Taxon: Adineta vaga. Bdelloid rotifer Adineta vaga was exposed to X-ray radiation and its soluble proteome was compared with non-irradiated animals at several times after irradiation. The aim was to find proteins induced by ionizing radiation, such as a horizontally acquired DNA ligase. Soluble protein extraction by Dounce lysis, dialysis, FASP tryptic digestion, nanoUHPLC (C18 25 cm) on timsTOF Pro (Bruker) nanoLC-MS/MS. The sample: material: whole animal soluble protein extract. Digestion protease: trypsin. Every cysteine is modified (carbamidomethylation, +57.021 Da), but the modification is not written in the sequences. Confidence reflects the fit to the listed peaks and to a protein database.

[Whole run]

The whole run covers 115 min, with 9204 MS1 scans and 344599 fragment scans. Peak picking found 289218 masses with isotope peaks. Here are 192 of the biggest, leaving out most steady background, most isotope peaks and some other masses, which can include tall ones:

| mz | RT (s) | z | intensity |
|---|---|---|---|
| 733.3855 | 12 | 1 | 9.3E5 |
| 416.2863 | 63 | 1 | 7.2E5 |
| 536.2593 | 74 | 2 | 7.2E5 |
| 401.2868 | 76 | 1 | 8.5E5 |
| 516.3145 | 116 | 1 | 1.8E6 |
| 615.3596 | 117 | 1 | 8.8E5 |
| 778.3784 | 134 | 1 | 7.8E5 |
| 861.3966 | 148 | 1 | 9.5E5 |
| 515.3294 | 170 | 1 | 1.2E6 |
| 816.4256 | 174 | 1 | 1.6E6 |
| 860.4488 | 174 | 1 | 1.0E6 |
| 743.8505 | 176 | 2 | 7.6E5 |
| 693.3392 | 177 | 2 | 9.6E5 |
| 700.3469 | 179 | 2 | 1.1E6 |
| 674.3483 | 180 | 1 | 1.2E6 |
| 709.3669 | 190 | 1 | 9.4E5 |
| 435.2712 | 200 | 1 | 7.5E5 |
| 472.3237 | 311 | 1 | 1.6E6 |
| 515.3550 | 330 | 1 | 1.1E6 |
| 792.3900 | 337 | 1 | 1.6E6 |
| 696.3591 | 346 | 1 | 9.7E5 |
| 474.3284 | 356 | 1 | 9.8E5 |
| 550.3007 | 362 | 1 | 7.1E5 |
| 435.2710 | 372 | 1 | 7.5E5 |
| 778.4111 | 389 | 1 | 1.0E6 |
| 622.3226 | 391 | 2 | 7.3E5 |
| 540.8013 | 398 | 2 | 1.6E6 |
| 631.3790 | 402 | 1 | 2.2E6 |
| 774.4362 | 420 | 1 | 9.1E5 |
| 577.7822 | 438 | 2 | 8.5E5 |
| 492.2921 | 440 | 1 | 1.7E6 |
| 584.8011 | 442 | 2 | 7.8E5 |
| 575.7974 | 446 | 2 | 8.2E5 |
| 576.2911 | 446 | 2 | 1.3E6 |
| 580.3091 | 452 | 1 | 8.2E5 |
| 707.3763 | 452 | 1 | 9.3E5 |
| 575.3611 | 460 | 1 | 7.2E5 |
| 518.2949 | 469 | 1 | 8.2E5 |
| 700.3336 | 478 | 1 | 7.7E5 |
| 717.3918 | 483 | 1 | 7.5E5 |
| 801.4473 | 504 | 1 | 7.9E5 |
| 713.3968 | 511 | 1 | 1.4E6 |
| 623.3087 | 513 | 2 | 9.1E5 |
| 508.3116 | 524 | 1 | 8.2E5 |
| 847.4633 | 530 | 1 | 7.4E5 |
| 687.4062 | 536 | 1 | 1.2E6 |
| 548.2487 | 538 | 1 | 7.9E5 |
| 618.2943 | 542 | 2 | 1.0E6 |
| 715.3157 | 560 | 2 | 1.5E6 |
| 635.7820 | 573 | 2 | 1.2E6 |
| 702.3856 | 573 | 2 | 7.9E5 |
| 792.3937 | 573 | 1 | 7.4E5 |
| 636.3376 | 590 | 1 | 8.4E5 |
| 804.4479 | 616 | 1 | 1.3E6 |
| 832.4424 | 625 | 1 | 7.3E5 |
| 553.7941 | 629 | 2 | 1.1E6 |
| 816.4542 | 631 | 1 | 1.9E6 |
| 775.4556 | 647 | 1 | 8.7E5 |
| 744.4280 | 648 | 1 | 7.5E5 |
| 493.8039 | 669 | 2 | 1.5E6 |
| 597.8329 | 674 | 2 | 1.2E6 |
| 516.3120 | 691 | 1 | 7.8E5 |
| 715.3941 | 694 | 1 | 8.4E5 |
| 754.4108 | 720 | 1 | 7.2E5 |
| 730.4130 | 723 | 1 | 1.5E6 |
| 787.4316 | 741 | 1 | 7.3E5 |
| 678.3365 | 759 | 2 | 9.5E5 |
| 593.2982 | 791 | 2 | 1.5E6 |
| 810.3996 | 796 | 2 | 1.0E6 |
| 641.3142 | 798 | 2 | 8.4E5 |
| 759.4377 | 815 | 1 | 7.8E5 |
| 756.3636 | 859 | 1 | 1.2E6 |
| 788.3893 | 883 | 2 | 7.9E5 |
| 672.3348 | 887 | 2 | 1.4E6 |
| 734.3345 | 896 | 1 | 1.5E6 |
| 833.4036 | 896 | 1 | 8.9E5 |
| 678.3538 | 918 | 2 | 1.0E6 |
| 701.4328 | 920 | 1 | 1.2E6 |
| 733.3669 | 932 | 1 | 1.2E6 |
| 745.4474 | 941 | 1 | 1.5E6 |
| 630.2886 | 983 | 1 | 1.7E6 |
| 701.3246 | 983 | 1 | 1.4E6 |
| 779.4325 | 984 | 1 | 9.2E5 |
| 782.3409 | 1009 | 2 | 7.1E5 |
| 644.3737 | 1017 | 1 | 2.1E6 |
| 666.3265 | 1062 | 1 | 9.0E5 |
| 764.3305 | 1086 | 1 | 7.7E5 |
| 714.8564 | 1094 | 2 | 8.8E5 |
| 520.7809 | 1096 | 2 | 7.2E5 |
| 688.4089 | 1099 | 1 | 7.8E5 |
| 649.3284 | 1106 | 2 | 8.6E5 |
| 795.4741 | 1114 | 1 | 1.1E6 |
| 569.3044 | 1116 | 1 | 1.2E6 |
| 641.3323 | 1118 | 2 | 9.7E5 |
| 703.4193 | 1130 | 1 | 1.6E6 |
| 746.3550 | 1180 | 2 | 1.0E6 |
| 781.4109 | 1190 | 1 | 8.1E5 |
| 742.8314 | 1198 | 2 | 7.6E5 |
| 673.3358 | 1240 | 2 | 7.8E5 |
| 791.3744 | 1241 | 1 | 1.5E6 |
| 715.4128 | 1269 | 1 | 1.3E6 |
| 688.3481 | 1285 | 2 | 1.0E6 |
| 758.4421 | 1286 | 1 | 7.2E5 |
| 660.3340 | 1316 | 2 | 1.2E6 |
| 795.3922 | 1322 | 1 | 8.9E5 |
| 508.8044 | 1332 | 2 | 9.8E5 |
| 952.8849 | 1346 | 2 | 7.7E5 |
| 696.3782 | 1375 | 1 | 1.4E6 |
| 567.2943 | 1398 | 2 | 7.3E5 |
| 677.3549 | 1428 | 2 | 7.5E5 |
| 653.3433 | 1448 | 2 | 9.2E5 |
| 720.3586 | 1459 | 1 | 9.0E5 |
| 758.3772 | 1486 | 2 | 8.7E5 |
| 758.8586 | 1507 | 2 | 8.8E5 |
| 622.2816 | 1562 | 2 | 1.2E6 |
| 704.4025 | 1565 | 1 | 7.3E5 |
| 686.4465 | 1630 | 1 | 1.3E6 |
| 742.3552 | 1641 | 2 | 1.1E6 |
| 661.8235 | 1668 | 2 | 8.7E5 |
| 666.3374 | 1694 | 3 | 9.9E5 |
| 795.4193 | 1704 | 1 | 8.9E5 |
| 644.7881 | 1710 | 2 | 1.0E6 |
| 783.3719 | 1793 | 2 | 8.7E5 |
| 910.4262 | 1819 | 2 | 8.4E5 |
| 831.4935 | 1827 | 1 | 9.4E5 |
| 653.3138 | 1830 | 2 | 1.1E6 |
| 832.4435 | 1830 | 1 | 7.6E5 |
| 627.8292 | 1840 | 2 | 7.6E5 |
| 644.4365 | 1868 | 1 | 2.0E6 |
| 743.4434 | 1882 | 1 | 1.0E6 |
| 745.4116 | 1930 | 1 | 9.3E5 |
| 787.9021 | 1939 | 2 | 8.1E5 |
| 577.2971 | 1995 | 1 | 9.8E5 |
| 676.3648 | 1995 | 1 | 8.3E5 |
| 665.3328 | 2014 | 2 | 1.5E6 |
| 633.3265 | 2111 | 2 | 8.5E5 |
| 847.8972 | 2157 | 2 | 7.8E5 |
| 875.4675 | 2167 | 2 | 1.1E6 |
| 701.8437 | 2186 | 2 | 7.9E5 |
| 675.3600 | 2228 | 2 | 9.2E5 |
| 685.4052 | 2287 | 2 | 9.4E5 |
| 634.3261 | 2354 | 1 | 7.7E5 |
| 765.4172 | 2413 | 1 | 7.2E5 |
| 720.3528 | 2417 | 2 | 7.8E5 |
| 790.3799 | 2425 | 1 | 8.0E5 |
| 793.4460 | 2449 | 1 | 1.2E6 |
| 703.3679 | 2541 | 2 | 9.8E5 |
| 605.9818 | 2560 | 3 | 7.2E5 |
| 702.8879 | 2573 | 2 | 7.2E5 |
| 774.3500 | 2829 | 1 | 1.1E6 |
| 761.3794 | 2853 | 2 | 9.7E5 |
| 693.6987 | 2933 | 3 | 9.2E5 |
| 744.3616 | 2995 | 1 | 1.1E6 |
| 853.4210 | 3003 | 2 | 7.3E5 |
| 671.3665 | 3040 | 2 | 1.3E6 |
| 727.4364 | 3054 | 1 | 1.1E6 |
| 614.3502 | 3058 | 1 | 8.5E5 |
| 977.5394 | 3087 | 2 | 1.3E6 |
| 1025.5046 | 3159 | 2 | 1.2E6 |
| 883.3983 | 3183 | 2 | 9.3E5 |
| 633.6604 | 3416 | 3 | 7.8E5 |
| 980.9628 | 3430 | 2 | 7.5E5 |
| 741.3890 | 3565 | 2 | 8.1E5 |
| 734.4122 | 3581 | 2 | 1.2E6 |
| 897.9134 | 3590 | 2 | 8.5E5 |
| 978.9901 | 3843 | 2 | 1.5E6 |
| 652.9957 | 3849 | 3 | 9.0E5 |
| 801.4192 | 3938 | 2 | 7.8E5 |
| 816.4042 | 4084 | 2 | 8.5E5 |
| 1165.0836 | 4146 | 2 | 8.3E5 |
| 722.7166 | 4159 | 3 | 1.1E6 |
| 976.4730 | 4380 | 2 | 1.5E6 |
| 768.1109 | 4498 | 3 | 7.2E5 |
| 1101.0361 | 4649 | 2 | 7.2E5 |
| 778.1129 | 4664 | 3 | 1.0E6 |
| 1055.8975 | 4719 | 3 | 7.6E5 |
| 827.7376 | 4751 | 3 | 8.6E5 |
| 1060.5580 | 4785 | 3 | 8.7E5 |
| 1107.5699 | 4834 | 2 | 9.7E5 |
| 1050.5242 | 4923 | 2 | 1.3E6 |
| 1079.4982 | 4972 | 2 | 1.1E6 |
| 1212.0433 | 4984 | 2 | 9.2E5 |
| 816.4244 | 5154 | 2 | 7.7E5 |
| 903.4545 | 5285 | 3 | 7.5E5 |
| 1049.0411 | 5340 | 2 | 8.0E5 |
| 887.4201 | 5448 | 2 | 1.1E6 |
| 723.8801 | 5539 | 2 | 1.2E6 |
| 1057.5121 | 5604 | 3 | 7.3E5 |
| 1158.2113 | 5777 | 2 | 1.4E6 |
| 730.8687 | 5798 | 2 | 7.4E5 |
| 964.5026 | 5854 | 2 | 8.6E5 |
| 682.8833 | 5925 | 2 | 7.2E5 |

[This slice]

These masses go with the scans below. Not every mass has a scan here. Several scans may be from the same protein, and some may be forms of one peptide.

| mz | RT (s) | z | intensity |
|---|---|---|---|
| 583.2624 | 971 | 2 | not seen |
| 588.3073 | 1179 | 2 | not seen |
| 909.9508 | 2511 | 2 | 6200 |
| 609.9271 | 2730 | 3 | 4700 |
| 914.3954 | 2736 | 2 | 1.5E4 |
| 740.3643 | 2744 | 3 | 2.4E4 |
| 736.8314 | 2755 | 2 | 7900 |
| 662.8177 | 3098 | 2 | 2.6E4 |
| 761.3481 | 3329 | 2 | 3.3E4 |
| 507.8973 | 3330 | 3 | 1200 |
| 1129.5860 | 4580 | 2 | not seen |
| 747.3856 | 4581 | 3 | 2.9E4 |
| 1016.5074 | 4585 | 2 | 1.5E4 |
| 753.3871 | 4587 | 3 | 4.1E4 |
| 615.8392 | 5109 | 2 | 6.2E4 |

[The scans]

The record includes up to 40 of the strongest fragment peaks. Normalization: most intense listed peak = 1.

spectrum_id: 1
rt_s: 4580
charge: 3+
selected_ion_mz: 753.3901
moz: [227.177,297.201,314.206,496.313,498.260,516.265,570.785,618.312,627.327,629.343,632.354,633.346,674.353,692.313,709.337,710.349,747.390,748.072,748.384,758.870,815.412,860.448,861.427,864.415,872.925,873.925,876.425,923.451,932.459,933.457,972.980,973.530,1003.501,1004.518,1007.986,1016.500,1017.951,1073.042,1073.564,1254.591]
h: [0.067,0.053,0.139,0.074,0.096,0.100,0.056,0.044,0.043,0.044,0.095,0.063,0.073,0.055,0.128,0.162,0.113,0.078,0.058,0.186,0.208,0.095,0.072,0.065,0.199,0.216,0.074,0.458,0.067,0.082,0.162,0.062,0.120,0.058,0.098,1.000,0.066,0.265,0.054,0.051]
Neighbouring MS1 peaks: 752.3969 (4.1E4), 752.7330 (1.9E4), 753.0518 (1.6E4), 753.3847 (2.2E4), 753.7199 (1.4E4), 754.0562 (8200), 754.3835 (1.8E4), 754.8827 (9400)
Marked peaks:
227.177 b(2)
314.206 b(3)
496.313 b(5)-H2O
570.785 y(10)(2+)
629.343 b(6)
632.354 y(5)
709.337 y(12)(2+)
747.390 y(6)
758.870 y(13)(2+)
815.412 y(14)(2+)
861.427 y(7)
864.415 y(15)-NH3(2+)
872.925 y(15)(2+)
923.451 y(16)(2+)
932.459 y(8)
972.980 y(17)(2+)
1003.501 y(9)
1007.986 y(18)-NH3(2+)
1016.500 y(18)(2+)
1073.042 y(19)(2+)
1254.591 y(11)
Call: ILSVTDLVYNHAANDCALLR (99%)

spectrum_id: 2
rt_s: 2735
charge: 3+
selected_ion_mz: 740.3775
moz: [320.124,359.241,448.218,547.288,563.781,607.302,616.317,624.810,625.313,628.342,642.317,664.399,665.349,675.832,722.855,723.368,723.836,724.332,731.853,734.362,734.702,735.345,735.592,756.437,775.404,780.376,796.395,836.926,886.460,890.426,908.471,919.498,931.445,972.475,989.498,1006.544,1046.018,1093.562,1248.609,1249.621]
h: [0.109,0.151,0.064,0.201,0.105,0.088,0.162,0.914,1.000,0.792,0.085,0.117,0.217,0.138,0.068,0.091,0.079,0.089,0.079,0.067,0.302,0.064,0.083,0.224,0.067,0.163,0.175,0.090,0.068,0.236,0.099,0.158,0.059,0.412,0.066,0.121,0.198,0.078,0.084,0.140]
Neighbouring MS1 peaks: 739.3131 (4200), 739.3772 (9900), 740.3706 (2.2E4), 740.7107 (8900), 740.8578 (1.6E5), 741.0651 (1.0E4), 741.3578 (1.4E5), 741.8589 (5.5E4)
Marked peaks:
448.218 b(4)
547.288 b(5)
665.349 y(10)(2+)
722.855 y(11)(2+)
734.362 parent-H2O(3+)
734.702 parent-NH3(3+)
775.404 b(7)
836.926 y(13)(2+)
886.460 y(14)(2+)
890.426 b(8)
Call: MKSTVDLDLAEKQFFYQR (55%)

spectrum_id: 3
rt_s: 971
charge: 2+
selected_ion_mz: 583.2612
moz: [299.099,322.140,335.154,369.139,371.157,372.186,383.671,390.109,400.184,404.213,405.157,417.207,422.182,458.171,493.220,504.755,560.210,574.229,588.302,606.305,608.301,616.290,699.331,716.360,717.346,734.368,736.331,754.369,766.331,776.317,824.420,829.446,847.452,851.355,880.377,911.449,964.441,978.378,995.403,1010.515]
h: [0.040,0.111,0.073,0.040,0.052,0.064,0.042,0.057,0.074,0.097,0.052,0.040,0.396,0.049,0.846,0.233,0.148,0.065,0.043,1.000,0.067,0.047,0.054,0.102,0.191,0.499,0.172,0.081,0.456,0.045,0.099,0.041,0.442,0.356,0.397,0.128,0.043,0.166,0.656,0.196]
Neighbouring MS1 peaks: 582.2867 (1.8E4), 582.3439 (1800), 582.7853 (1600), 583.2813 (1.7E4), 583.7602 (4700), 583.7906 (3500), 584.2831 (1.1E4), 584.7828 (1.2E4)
Marked peaks:
335.154 y(2)
372.186 a(4)
383.671 y(6)(2+)
390.109 int DNC
400.184 b(4)
405.157 y(3)-NH3
422.182 y(3)
493.220 y(4)
560.210 b(5)
606.305 y(5)
766.331 y(6)
880.377 y(7)
978.378 y(8)-NH3
995.403 y(8)
Call: AVDNCLASCR (99%)

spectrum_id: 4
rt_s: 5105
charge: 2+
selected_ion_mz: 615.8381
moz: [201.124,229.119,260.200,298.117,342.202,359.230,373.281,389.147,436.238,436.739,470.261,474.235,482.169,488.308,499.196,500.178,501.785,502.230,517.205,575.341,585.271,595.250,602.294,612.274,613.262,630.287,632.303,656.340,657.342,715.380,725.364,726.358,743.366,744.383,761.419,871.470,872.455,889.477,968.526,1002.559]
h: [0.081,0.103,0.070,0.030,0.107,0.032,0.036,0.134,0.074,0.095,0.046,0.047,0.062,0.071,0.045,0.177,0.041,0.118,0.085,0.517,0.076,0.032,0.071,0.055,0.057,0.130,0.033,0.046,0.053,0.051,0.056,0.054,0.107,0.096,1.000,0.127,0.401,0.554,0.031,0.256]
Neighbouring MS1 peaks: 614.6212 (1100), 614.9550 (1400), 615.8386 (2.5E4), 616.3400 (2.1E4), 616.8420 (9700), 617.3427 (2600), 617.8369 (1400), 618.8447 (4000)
Marked peaks:
201.124 a(2)
229.119 b(2)
260.200 y(2)
342.202 b(3)
373.281 y(3)
389.147 int WSD
436.238 y(7)-H2O(2+)
470.261 b(4)
488.308 y(4)
501.785 y(8)(2+)
502.230 int WSDI
517.205 int QWSD
575.341 y(5)
656.340 b(5)
715.380 a(6)
725.364 b(6)-H2O
743.366 b(6)
761.419 y(6)
871.470 y(7)-H2O
872.455 y(7)-NH3
889.477 y(7)
1002.559 y(8)
Call: DLLQWSDIIK (99%)

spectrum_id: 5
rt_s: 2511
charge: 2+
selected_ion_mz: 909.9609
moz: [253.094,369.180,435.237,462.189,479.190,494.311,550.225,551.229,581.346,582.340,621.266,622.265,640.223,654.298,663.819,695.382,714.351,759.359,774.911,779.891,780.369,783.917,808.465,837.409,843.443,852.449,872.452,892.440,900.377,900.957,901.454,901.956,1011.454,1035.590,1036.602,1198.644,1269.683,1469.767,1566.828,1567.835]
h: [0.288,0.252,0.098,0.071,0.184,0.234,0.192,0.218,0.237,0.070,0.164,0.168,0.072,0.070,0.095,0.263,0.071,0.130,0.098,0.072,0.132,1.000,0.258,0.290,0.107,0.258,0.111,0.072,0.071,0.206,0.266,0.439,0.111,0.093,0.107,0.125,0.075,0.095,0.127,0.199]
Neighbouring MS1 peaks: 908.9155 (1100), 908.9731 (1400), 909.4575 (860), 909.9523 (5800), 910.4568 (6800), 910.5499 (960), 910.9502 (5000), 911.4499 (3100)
Marked peaks:
253.094 b(2)
435.237 int SPHL
479.190 b(4)
494.311 y(4)
550.225 b(5)
581.346 y(5)
621.266 b(6)
654.298 b(12)-H2O(2+)
695.382 y(6)
774.911 y(14)-H2O(2+)
780.369 b(14)(2+)
783.917 y(14)(2+)
808.465 y(7)
843.443 y(15)-H2O(2+)
852.449 y(15)(2+)
900.957 parent-H2O(2+)
901.454 parent-NH3(2+)
901.956 parent-NH3(2+) M+1
1011.454 b(9)
1035.590 y(9)
1036.602 y(9) M+1
1198.644 y(10)
1269.683 y(11)
1469.767 y(13)
1566.828 y(14)
1567.835 y(14) M+1
Call: DHPEAAYNLINSPHLK (99%)

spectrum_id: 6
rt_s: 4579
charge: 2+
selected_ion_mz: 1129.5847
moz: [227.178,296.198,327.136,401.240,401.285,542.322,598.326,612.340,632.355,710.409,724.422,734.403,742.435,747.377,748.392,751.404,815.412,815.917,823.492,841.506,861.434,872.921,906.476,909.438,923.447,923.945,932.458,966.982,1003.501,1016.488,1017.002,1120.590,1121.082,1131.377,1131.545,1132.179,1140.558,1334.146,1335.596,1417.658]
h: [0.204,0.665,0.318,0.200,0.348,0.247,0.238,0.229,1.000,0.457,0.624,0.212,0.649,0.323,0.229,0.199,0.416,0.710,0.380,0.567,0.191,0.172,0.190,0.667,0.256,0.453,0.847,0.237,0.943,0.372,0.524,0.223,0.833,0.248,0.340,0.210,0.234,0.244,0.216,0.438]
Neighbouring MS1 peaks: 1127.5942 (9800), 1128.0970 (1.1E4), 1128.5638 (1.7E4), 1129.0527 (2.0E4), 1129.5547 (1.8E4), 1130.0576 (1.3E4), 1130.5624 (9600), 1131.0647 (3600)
Same neutral mass as scan 1, in a different charge state and at about the same time. The peaks in common include that scan's y(6), y(7), y(8), y(9), y(14)(2+), y(15)(2+), y(16)(2+) and y(18)(2+).
Marked peaks:
227.178 b(2)
296.198 b(3)-H2O
401.240 int LSVT
401.285 y(3)
632.355 y(5)
724.422 b(7)-H2O
742.435 b(7)
747.377 y(6)
815.412 y(14)(2+)
815.917 y(14)(2+) M+1
823.492 b(8)-H2O
841.506 b(8)
861.434 y(7)
872.921 y(15)(2+)
923.447 y(16)(2+)
923.945 y(16)(2+) M+1
932.458 y(8)
1003.501 y(9)
1016.488 y(18)(2+)
1120.590 parent-H2O(2+)
1121.082 parent-NH3(2+)
1140.558 y(10)
1417.658 y(12)
Call: ILSVTDLVYNHAANDCALLR (99%)

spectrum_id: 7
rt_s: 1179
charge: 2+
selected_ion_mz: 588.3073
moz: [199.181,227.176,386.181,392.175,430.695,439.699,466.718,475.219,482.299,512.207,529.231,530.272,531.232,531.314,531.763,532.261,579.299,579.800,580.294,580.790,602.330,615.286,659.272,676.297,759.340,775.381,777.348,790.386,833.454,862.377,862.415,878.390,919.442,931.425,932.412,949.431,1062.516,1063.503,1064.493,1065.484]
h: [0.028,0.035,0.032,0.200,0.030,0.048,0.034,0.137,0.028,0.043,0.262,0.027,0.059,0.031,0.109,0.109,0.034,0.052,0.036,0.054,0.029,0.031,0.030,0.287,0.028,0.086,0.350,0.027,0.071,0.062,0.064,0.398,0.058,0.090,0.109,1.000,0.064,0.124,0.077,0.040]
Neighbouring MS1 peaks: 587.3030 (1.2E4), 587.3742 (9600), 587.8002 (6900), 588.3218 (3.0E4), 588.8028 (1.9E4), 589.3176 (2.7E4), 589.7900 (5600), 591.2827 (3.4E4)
Marked peaks:
199.181 a(2)
227.176 b(2)
386.181 int TFH
392.175 y(3)
430.695 y(7)-H2O(2+)
439.699 y(7)(2+)
475.219 y(8)(2+)
482.299 b(5)-H2O
512.207 y(4)-NH3
529.231 y(4)
531.763 y(9)(2+)
532.261 y(9)(2+) M+1
579.299 parent-H2O(2+)
659.272 y(5)-NH3
676.297 y(5)
759.340 y(6)-H2O
777.348 y(6)
878.390 y(7)
931.425 y(8)-H2O
932.412 y(8)-NH3
949.431 y(8)
1062.516 y(9)
Call: LIATTFHGCR (99%)

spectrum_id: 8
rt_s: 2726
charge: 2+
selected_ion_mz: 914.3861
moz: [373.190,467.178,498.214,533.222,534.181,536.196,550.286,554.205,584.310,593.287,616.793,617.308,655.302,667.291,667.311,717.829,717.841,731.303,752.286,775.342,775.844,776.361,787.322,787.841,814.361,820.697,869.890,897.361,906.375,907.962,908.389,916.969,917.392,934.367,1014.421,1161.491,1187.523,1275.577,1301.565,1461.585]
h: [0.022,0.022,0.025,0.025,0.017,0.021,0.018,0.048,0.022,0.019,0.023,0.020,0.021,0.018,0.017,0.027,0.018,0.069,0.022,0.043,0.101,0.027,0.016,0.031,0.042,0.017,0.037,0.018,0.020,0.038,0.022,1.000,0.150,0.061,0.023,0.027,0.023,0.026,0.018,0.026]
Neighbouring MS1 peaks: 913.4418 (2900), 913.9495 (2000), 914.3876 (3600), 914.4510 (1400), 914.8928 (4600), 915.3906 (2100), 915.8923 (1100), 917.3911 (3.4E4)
Marked peaks:
467.178 y(3)
536.196 y(4)-H2O
554.205 y(4)
616.793 y(9)(2+)
667.291 y(5)
717.829 y(11)(2+)
752.286 b(6)
775.342 y(12)(2+)
814.361 y(6)
1014.421 b(8)
1161.491 b(9)
Call: YDDSDRYVFLSCCK (90%)

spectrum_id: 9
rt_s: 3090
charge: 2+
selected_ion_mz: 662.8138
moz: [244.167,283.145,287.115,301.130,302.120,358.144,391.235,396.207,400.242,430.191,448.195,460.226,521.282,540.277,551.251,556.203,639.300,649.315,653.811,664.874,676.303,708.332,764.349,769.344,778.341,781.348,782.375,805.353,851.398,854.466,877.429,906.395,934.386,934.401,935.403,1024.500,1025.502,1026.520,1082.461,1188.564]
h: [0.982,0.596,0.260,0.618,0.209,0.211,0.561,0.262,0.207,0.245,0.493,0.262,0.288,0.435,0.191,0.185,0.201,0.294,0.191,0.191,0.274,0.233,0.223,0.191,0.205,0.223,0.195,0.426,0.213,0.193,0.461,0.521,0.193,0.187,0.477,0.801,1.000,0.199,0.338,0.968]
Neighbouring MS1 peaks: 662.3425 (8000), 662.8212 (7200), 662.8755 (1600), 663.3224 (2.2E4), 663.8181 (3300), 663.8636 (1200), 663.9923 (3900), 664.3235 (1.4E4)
Marked peaks:
244.167 y(2)
301.130 b(2)
391.235 y(3)
430.191 b(3)-H2O
448.195 b(3)
649.315 y(5)
653.811 parent-H2O(2+)
676.303 b(5)
764.349 y(6)
805.353 b(6)
877.429 y(7)
906.395 a(7)
934.401 b(7)
1024.500 y(8)
1025.502 y(8) M+1
Call: HYFLDEQ(deam)FPK (99%)

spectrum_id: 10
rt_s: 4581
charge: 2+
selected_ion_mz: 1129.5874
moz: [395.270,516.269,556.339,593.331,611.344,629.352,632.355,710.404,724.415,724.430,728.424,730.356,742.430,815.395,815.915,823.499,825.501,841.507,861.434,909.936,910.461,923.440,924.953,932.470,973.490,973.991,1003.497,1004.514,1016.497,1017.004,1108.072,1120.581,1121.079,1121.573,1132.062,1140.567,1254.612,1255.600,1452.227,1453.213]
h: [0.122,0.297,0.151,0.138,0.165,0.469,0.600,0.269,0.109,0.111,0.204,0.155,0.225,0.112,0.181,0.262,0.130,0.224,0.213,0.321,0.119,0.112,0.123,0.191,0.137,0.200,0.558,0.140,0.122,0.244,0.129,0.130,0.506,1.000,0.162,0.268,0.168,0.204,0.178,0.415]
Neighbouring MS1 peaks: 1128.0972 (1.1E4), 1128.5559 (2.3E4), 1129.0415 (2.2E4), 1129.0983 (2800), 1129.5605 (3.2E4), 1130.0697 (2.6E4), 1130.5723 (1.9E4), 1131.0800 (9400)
The same precursor as scan 6 and at about the same time. The peaks in common include that scan's b(8), y(5), y(7), y(8), y(9), y(10), y(16)(2+) and y(18)(2+).
Marked peaks:
395.270 b(4)-H2O
611.344 b(6)-H2O
629.352 b(6)
632.355 y(5)
724.430 b(7)-H2O
730.356 y(6)-NH3
742.430 b(7)
823.499 b(8)-H2O
841.507 b(8)
861.434 y(7)
923.440 y(16)(2+)
932.470 y(8)
1003.497 y(9)
1016.497 y(18)(2+)
1017.004 y(18)(2+) M+1
1120.581 parent-H2O(2+)
1121.079 parent-NH3(2+)
1121.573 parent-NH3(2+) M+1
1140.567 y(10)
1254.612 y(11)
Call: ILSVTDLVYNHAANDCALLR (99%)

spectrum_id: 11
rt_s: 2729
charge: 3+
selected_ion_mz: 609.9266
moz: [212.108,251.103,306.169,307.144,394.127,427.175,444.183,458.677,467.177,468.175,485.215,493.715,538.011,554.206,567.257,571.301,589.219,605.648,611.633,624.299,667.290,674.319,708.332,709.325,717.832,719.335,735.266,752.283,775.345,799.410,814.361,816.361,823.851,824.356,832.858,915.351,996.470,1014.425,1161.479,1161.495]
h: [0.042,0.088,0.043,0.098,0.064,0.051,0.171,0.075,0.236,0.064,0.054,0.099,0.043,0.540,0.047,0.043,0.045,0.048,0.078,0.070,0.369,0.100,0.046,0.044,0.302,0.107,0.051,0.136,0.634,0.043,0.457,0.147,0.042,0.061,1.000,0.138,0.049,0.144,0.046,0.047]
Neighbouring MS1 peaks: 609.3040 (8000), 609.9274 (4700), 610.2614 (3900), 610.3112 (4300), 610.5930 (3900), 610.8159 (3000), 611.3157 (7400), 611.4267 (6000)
The same neutral mass as scan 8, in a different charge state and at about the same time. The peaks in common include that scan's b(8), b(9), y(3), y(4), y(5), y(6), y(11)(2+) and y(12)(2+).
Marked peaks:
251.103 a(2)
307.144 y(2)
394.127 b(3)
467.177 y(3)
554.206 y(4)
667.290 y(5)
674.319 y(10)(2+)
709.325 y(11)-NH3(2+)
717.832 y(11)(2+)
735.266 b(6)-NH3
752.283 b(6)
775.345 y(12)(2+)
814.361 y(6)
823.851 y(13)-H2O(2+)
824.356 y(13)-NH3(2+)
832.858 y(13)(2+)
915.351 b(7)
1014.425 b(8)
1161.479 b(9)
Call: YDDSDRYVFLSCCK (99%)

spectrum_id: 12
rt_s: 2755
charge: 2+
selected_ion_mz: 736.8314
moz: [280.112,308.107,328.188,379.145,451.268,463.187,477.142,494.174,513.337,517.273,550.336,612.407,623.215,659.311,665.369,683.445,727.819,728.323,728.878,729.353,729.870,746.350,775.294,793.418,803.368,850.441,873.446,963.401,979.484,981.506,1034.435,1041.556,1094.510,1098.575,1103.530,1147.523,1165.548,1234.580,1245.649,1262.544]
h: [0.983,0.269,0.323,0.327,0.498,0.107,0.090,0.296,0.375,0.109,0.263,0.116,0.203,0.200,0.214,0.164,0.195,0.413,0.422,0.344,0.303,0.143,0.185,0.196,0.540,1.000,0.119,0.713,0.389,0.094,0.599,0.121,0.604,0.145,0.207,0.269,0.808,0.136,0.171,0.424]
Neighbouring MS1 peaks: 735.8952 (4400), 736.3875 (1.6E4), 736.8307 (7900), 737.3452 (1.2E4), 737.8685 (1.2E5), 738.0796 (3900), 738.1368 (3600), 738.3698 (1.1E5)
Marked peaks:
280.112 a(2)
308.107 b(2)
379.145 b(3)
451.268 y(3)
463.187 int FADE
494.174 b(4)
550.336 y(4)
623.215 b(5)
665.369 y(5)
727.819 parent-H2O(2+)
728.323 parent-NH3(2+)
793.418 y(6)
850.441 y(7)
979.484 y(8)
1094.510 y(9)
1147.523 y(10)-H2O
1165.548 y(10)
Call: CFADEGQDVYLR (99%)

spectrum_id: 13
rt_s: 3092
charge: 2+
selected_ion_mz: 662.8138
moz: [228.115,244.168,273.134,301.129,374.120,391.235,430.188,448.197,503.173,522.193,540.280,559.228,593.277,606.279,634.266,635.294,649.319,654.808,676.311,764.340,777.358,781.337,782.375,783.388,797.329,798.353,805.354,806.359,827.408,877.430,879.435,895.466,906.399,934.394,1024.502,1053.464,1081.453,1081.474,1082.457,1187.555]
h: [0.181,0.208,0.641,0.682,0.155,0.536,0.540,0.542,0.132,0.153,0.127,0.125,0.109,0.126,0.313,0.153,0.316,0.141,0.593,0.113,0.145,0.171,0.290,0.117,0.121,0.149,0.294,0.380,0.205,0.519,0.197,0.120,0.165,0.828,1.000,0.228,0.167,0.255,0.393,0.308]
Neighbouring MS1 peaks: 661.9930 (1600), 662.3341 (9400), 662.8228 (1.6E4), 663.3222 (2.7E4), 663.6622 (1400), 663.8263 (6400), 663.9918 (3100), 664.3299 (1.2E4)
The same precursor as scan 9 and at about the same time. The peaks in common include that scan's b(6), b(7), y(2), y(3), y(5), y(6), y(7) and y(8).
Marked peaks:
244.168 y(2)
273.134 a(2)
301.129 b(2)
374.120 int DEQ(deam)
391.235 y(3)
430.188 b(3)-H2O
448.197 b(3)
649.319 y(5)
676.311 b(5)
764.340 y(6)
777.358 a(6)
805.354 b(6)
877.430 y(7)
906.399 a(7)
934.394 b(7)
1024.502 y(8)
1053.464 a(8)
1081.453 b(8)
1187.555 y(9)
Call: HYFLDEQ(deam)FPK (99%)

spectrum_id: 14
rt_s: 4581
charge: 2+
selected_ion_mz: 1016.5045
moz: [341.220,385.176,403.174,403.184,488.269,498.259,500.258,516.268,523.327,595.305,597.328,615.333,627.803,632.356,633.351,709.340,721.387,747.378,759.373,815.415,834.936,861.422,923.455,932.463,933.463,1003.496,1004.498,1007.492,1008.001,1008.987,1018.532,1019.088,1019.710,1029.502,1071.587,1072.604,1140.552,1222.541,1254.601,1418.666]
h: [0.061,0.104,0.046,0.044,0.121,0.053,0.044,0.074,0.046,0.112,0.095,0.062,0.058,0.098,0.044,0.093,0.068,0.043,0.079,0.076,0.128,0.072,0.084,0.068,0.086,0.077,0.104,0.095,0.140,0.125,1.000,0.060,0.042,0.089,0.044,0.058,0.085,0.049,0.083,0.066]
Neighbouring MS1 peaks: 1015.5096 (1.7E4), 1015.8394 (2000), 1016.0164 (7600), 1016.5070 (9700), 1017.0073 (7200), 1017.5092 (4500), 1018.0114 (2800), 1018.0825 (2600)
Relative to scan 1, the neutral mass is about 226.15 Da lighter. Recurring here: scan 1's y(6), y(7), y(8), y(9), y(11), y(12)(2+), y(14)(2+) and y(16)(2+). Moved by the same mass: that scan's b(6) to 403.184 (b(4) here).
Marked peaks:
385.176 b(4)-H2O
403.184 b(4)
488.269 a(5)
498.259 b(5)-H2O
516.268 b(5)
597.328 b(6)-H2O
615.333 b(6)
627.803 y(11)(2+)
632.356 y(5)
709.340 y(12)(2+)
747.378 y(6)
815.415 y(14)(2+)
861.422 y(7)
923.455 y(16)(2+)
932.463 y(8)
1003.496 y(9)
1007.492 parent-H2O(2+)
1008.001 parent-NH3(2+)
1029.502 b(9)
1140.552 y(10)
1254.601 y(11)
Call: SVTDLVYNHAANDCALLR (99%)

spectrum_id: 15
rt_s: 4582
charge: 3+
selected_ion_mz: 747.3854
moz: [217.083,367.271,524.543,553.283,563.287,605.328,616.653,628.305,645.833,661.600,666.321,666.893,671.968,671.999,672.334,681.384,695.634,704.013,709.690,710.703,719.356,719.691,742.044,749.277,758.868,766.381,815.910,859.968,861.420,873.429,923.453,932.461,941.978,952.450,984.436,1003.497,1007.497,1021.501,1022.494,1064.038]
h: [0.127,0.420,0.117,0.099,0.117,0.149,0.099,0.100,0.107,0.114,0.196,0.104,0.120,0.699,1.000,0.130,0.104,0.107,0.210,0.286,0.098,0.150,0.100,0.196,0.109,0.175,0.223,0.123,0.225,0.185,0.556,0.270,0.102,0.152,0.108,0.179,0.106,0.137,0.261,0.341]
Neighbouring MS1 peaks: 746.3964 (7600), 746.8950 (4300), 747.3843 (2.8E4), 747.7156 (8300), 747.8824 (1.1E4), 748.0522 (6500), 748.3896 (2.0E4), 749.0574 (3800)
Marked peaks:
645.833 b(12)-H2O(2+)
671.999 y(18)(3+)
672.334 y(18)(3+) M+1
709.690 y(19)(3+)
758.868 y(13)(2+)
861.420 y(7)
923.453 y(16)(2+)
932.461 y(8)
1003.497 y(9)
1007.497 y(18)(2+)
1064.038 y(19)(2+)
Call: ILS(-h2o)VTDLVYNHAANDCALLR (35%)

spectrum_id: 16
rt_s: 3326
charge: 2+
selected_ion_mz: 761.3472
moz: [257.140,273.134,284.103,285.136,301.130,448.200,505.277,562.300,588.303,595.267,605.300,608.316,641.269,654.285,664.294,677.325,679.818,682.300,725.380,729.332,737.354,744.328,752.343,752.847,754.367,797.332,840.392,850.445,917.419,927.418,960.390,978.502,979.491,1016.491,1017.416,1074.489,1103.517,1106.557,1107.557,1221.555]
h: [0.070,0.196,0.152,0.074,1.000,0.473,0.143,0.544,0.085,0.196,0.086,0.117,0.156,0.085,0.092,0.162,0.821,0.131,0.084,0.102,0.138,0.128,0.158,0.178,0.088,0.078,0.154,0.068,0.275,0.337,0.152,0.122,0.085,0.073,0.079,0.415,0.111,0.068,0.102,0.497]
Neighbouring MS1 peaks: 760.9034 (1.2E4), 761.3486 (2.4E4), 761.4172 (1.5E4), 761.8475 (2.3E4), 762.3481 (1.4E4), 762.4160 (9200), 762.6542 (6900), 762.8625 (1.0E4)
Marked peaks:
257.140 int HF-CO
273.134 a(2)
285.136 int HF
301.130 b(2)
448.200 b(3)
505.277 y(4)
562.300 y(5)
595.267 b(4)
664.294 b(5)-H2O
677.325 y(6)
679.818 y(11)(2+)
682.300 b(5)
752.343 parent-H2O(2+)
752.847 parent-H2O(2+) M+1
840.392 y(7)
927.418 y(8)
960.390 b(7)
1017.416 b(8)
1074.489 y(9)
1221.555 y(10)
Call: YHFFSYDGPNFK (99%)

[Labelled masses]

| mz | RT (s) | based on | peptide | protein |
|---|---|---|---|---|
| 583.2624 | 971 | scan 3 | AVDNCLASCR | Glycogen debranching enzyme (A0A814Q5S2) |
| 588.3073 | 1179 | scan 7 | LIATTFHGCR | a variant or close relative of Glycogen debranching enzyme (A0A814Q5S2) |
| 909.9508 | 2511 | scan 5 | DHPEAAYNLINSPHLK | Glycogen debranching enzyme (A0A814Q5S2) |
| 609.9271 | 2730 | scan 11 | YDDSDRYVFLSCCK | Glycogen debranching enzyme (A0A814Q5S2) |
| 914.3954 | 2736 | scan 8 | YDDSDRYVFLSCCK | Glycogen debranching enzyme (A0A814Q5S2) |
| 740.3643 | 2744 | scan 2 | MKSTVDLDLAEKQFFYQR (uncertain) | Glycogen debranching enzyme (A0A814Q5S2), if the peptide is right |
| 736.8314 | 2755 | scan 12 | CFADEGQDVYLR | Glycogen debranching enzyme (A0A814Q5S2) |
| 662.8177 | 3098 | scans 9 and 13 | HYFLDEQ(deam)FPK | Glycogen debranching enzyme (A0A814Q5S2) |
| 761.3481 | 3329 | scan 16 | YHFFSYDGPNFK | a variant or close relative of Glycogen debranching enzyme (A0A814Q5S2) |
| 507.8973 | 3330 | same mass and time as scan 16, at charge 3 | YHFFSYDGPNFK | a variant or close relative of Glycogen debranching enzyme (A0A814Q5S2) |
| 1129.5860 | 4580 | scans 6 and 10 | ILSVTDLVYNHAANDCALLR | Glycogen debranching enzyme (A0A814Q5S2) |
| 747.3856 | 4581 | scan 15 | ILS(-h2o)VTDLVYNHAANDCALLR (only a guess) | Glycogen debranching enzyme (A0A814Q5S2), if the peptide is right |
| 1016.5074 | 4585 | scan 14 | SVTDLVYNHAANDCALLR | Glycogen debranching enzyme (A0A814Q5S2) |
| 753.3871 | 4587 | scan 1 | ILSVTDLVYNHAANDCALLR | Glycogen debranching enzyme (A0A814Q5S2) |
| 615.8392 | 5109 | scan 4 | DLLQWSDIIK | Glycogen debranching enzyme (A0A814Q5S2) |

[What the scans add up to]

- Scans 1, 3, 4, 5, 6, 7, 8, 9, 10, 11, 12, 13, 14 and 16: 10 peptides of Glycogen debranching enzyme (EDS130_LOCUS20748, A0A814Q5S2, Adineta ricciae) or of its close relatives. Scans 2 and 15 may belong here too.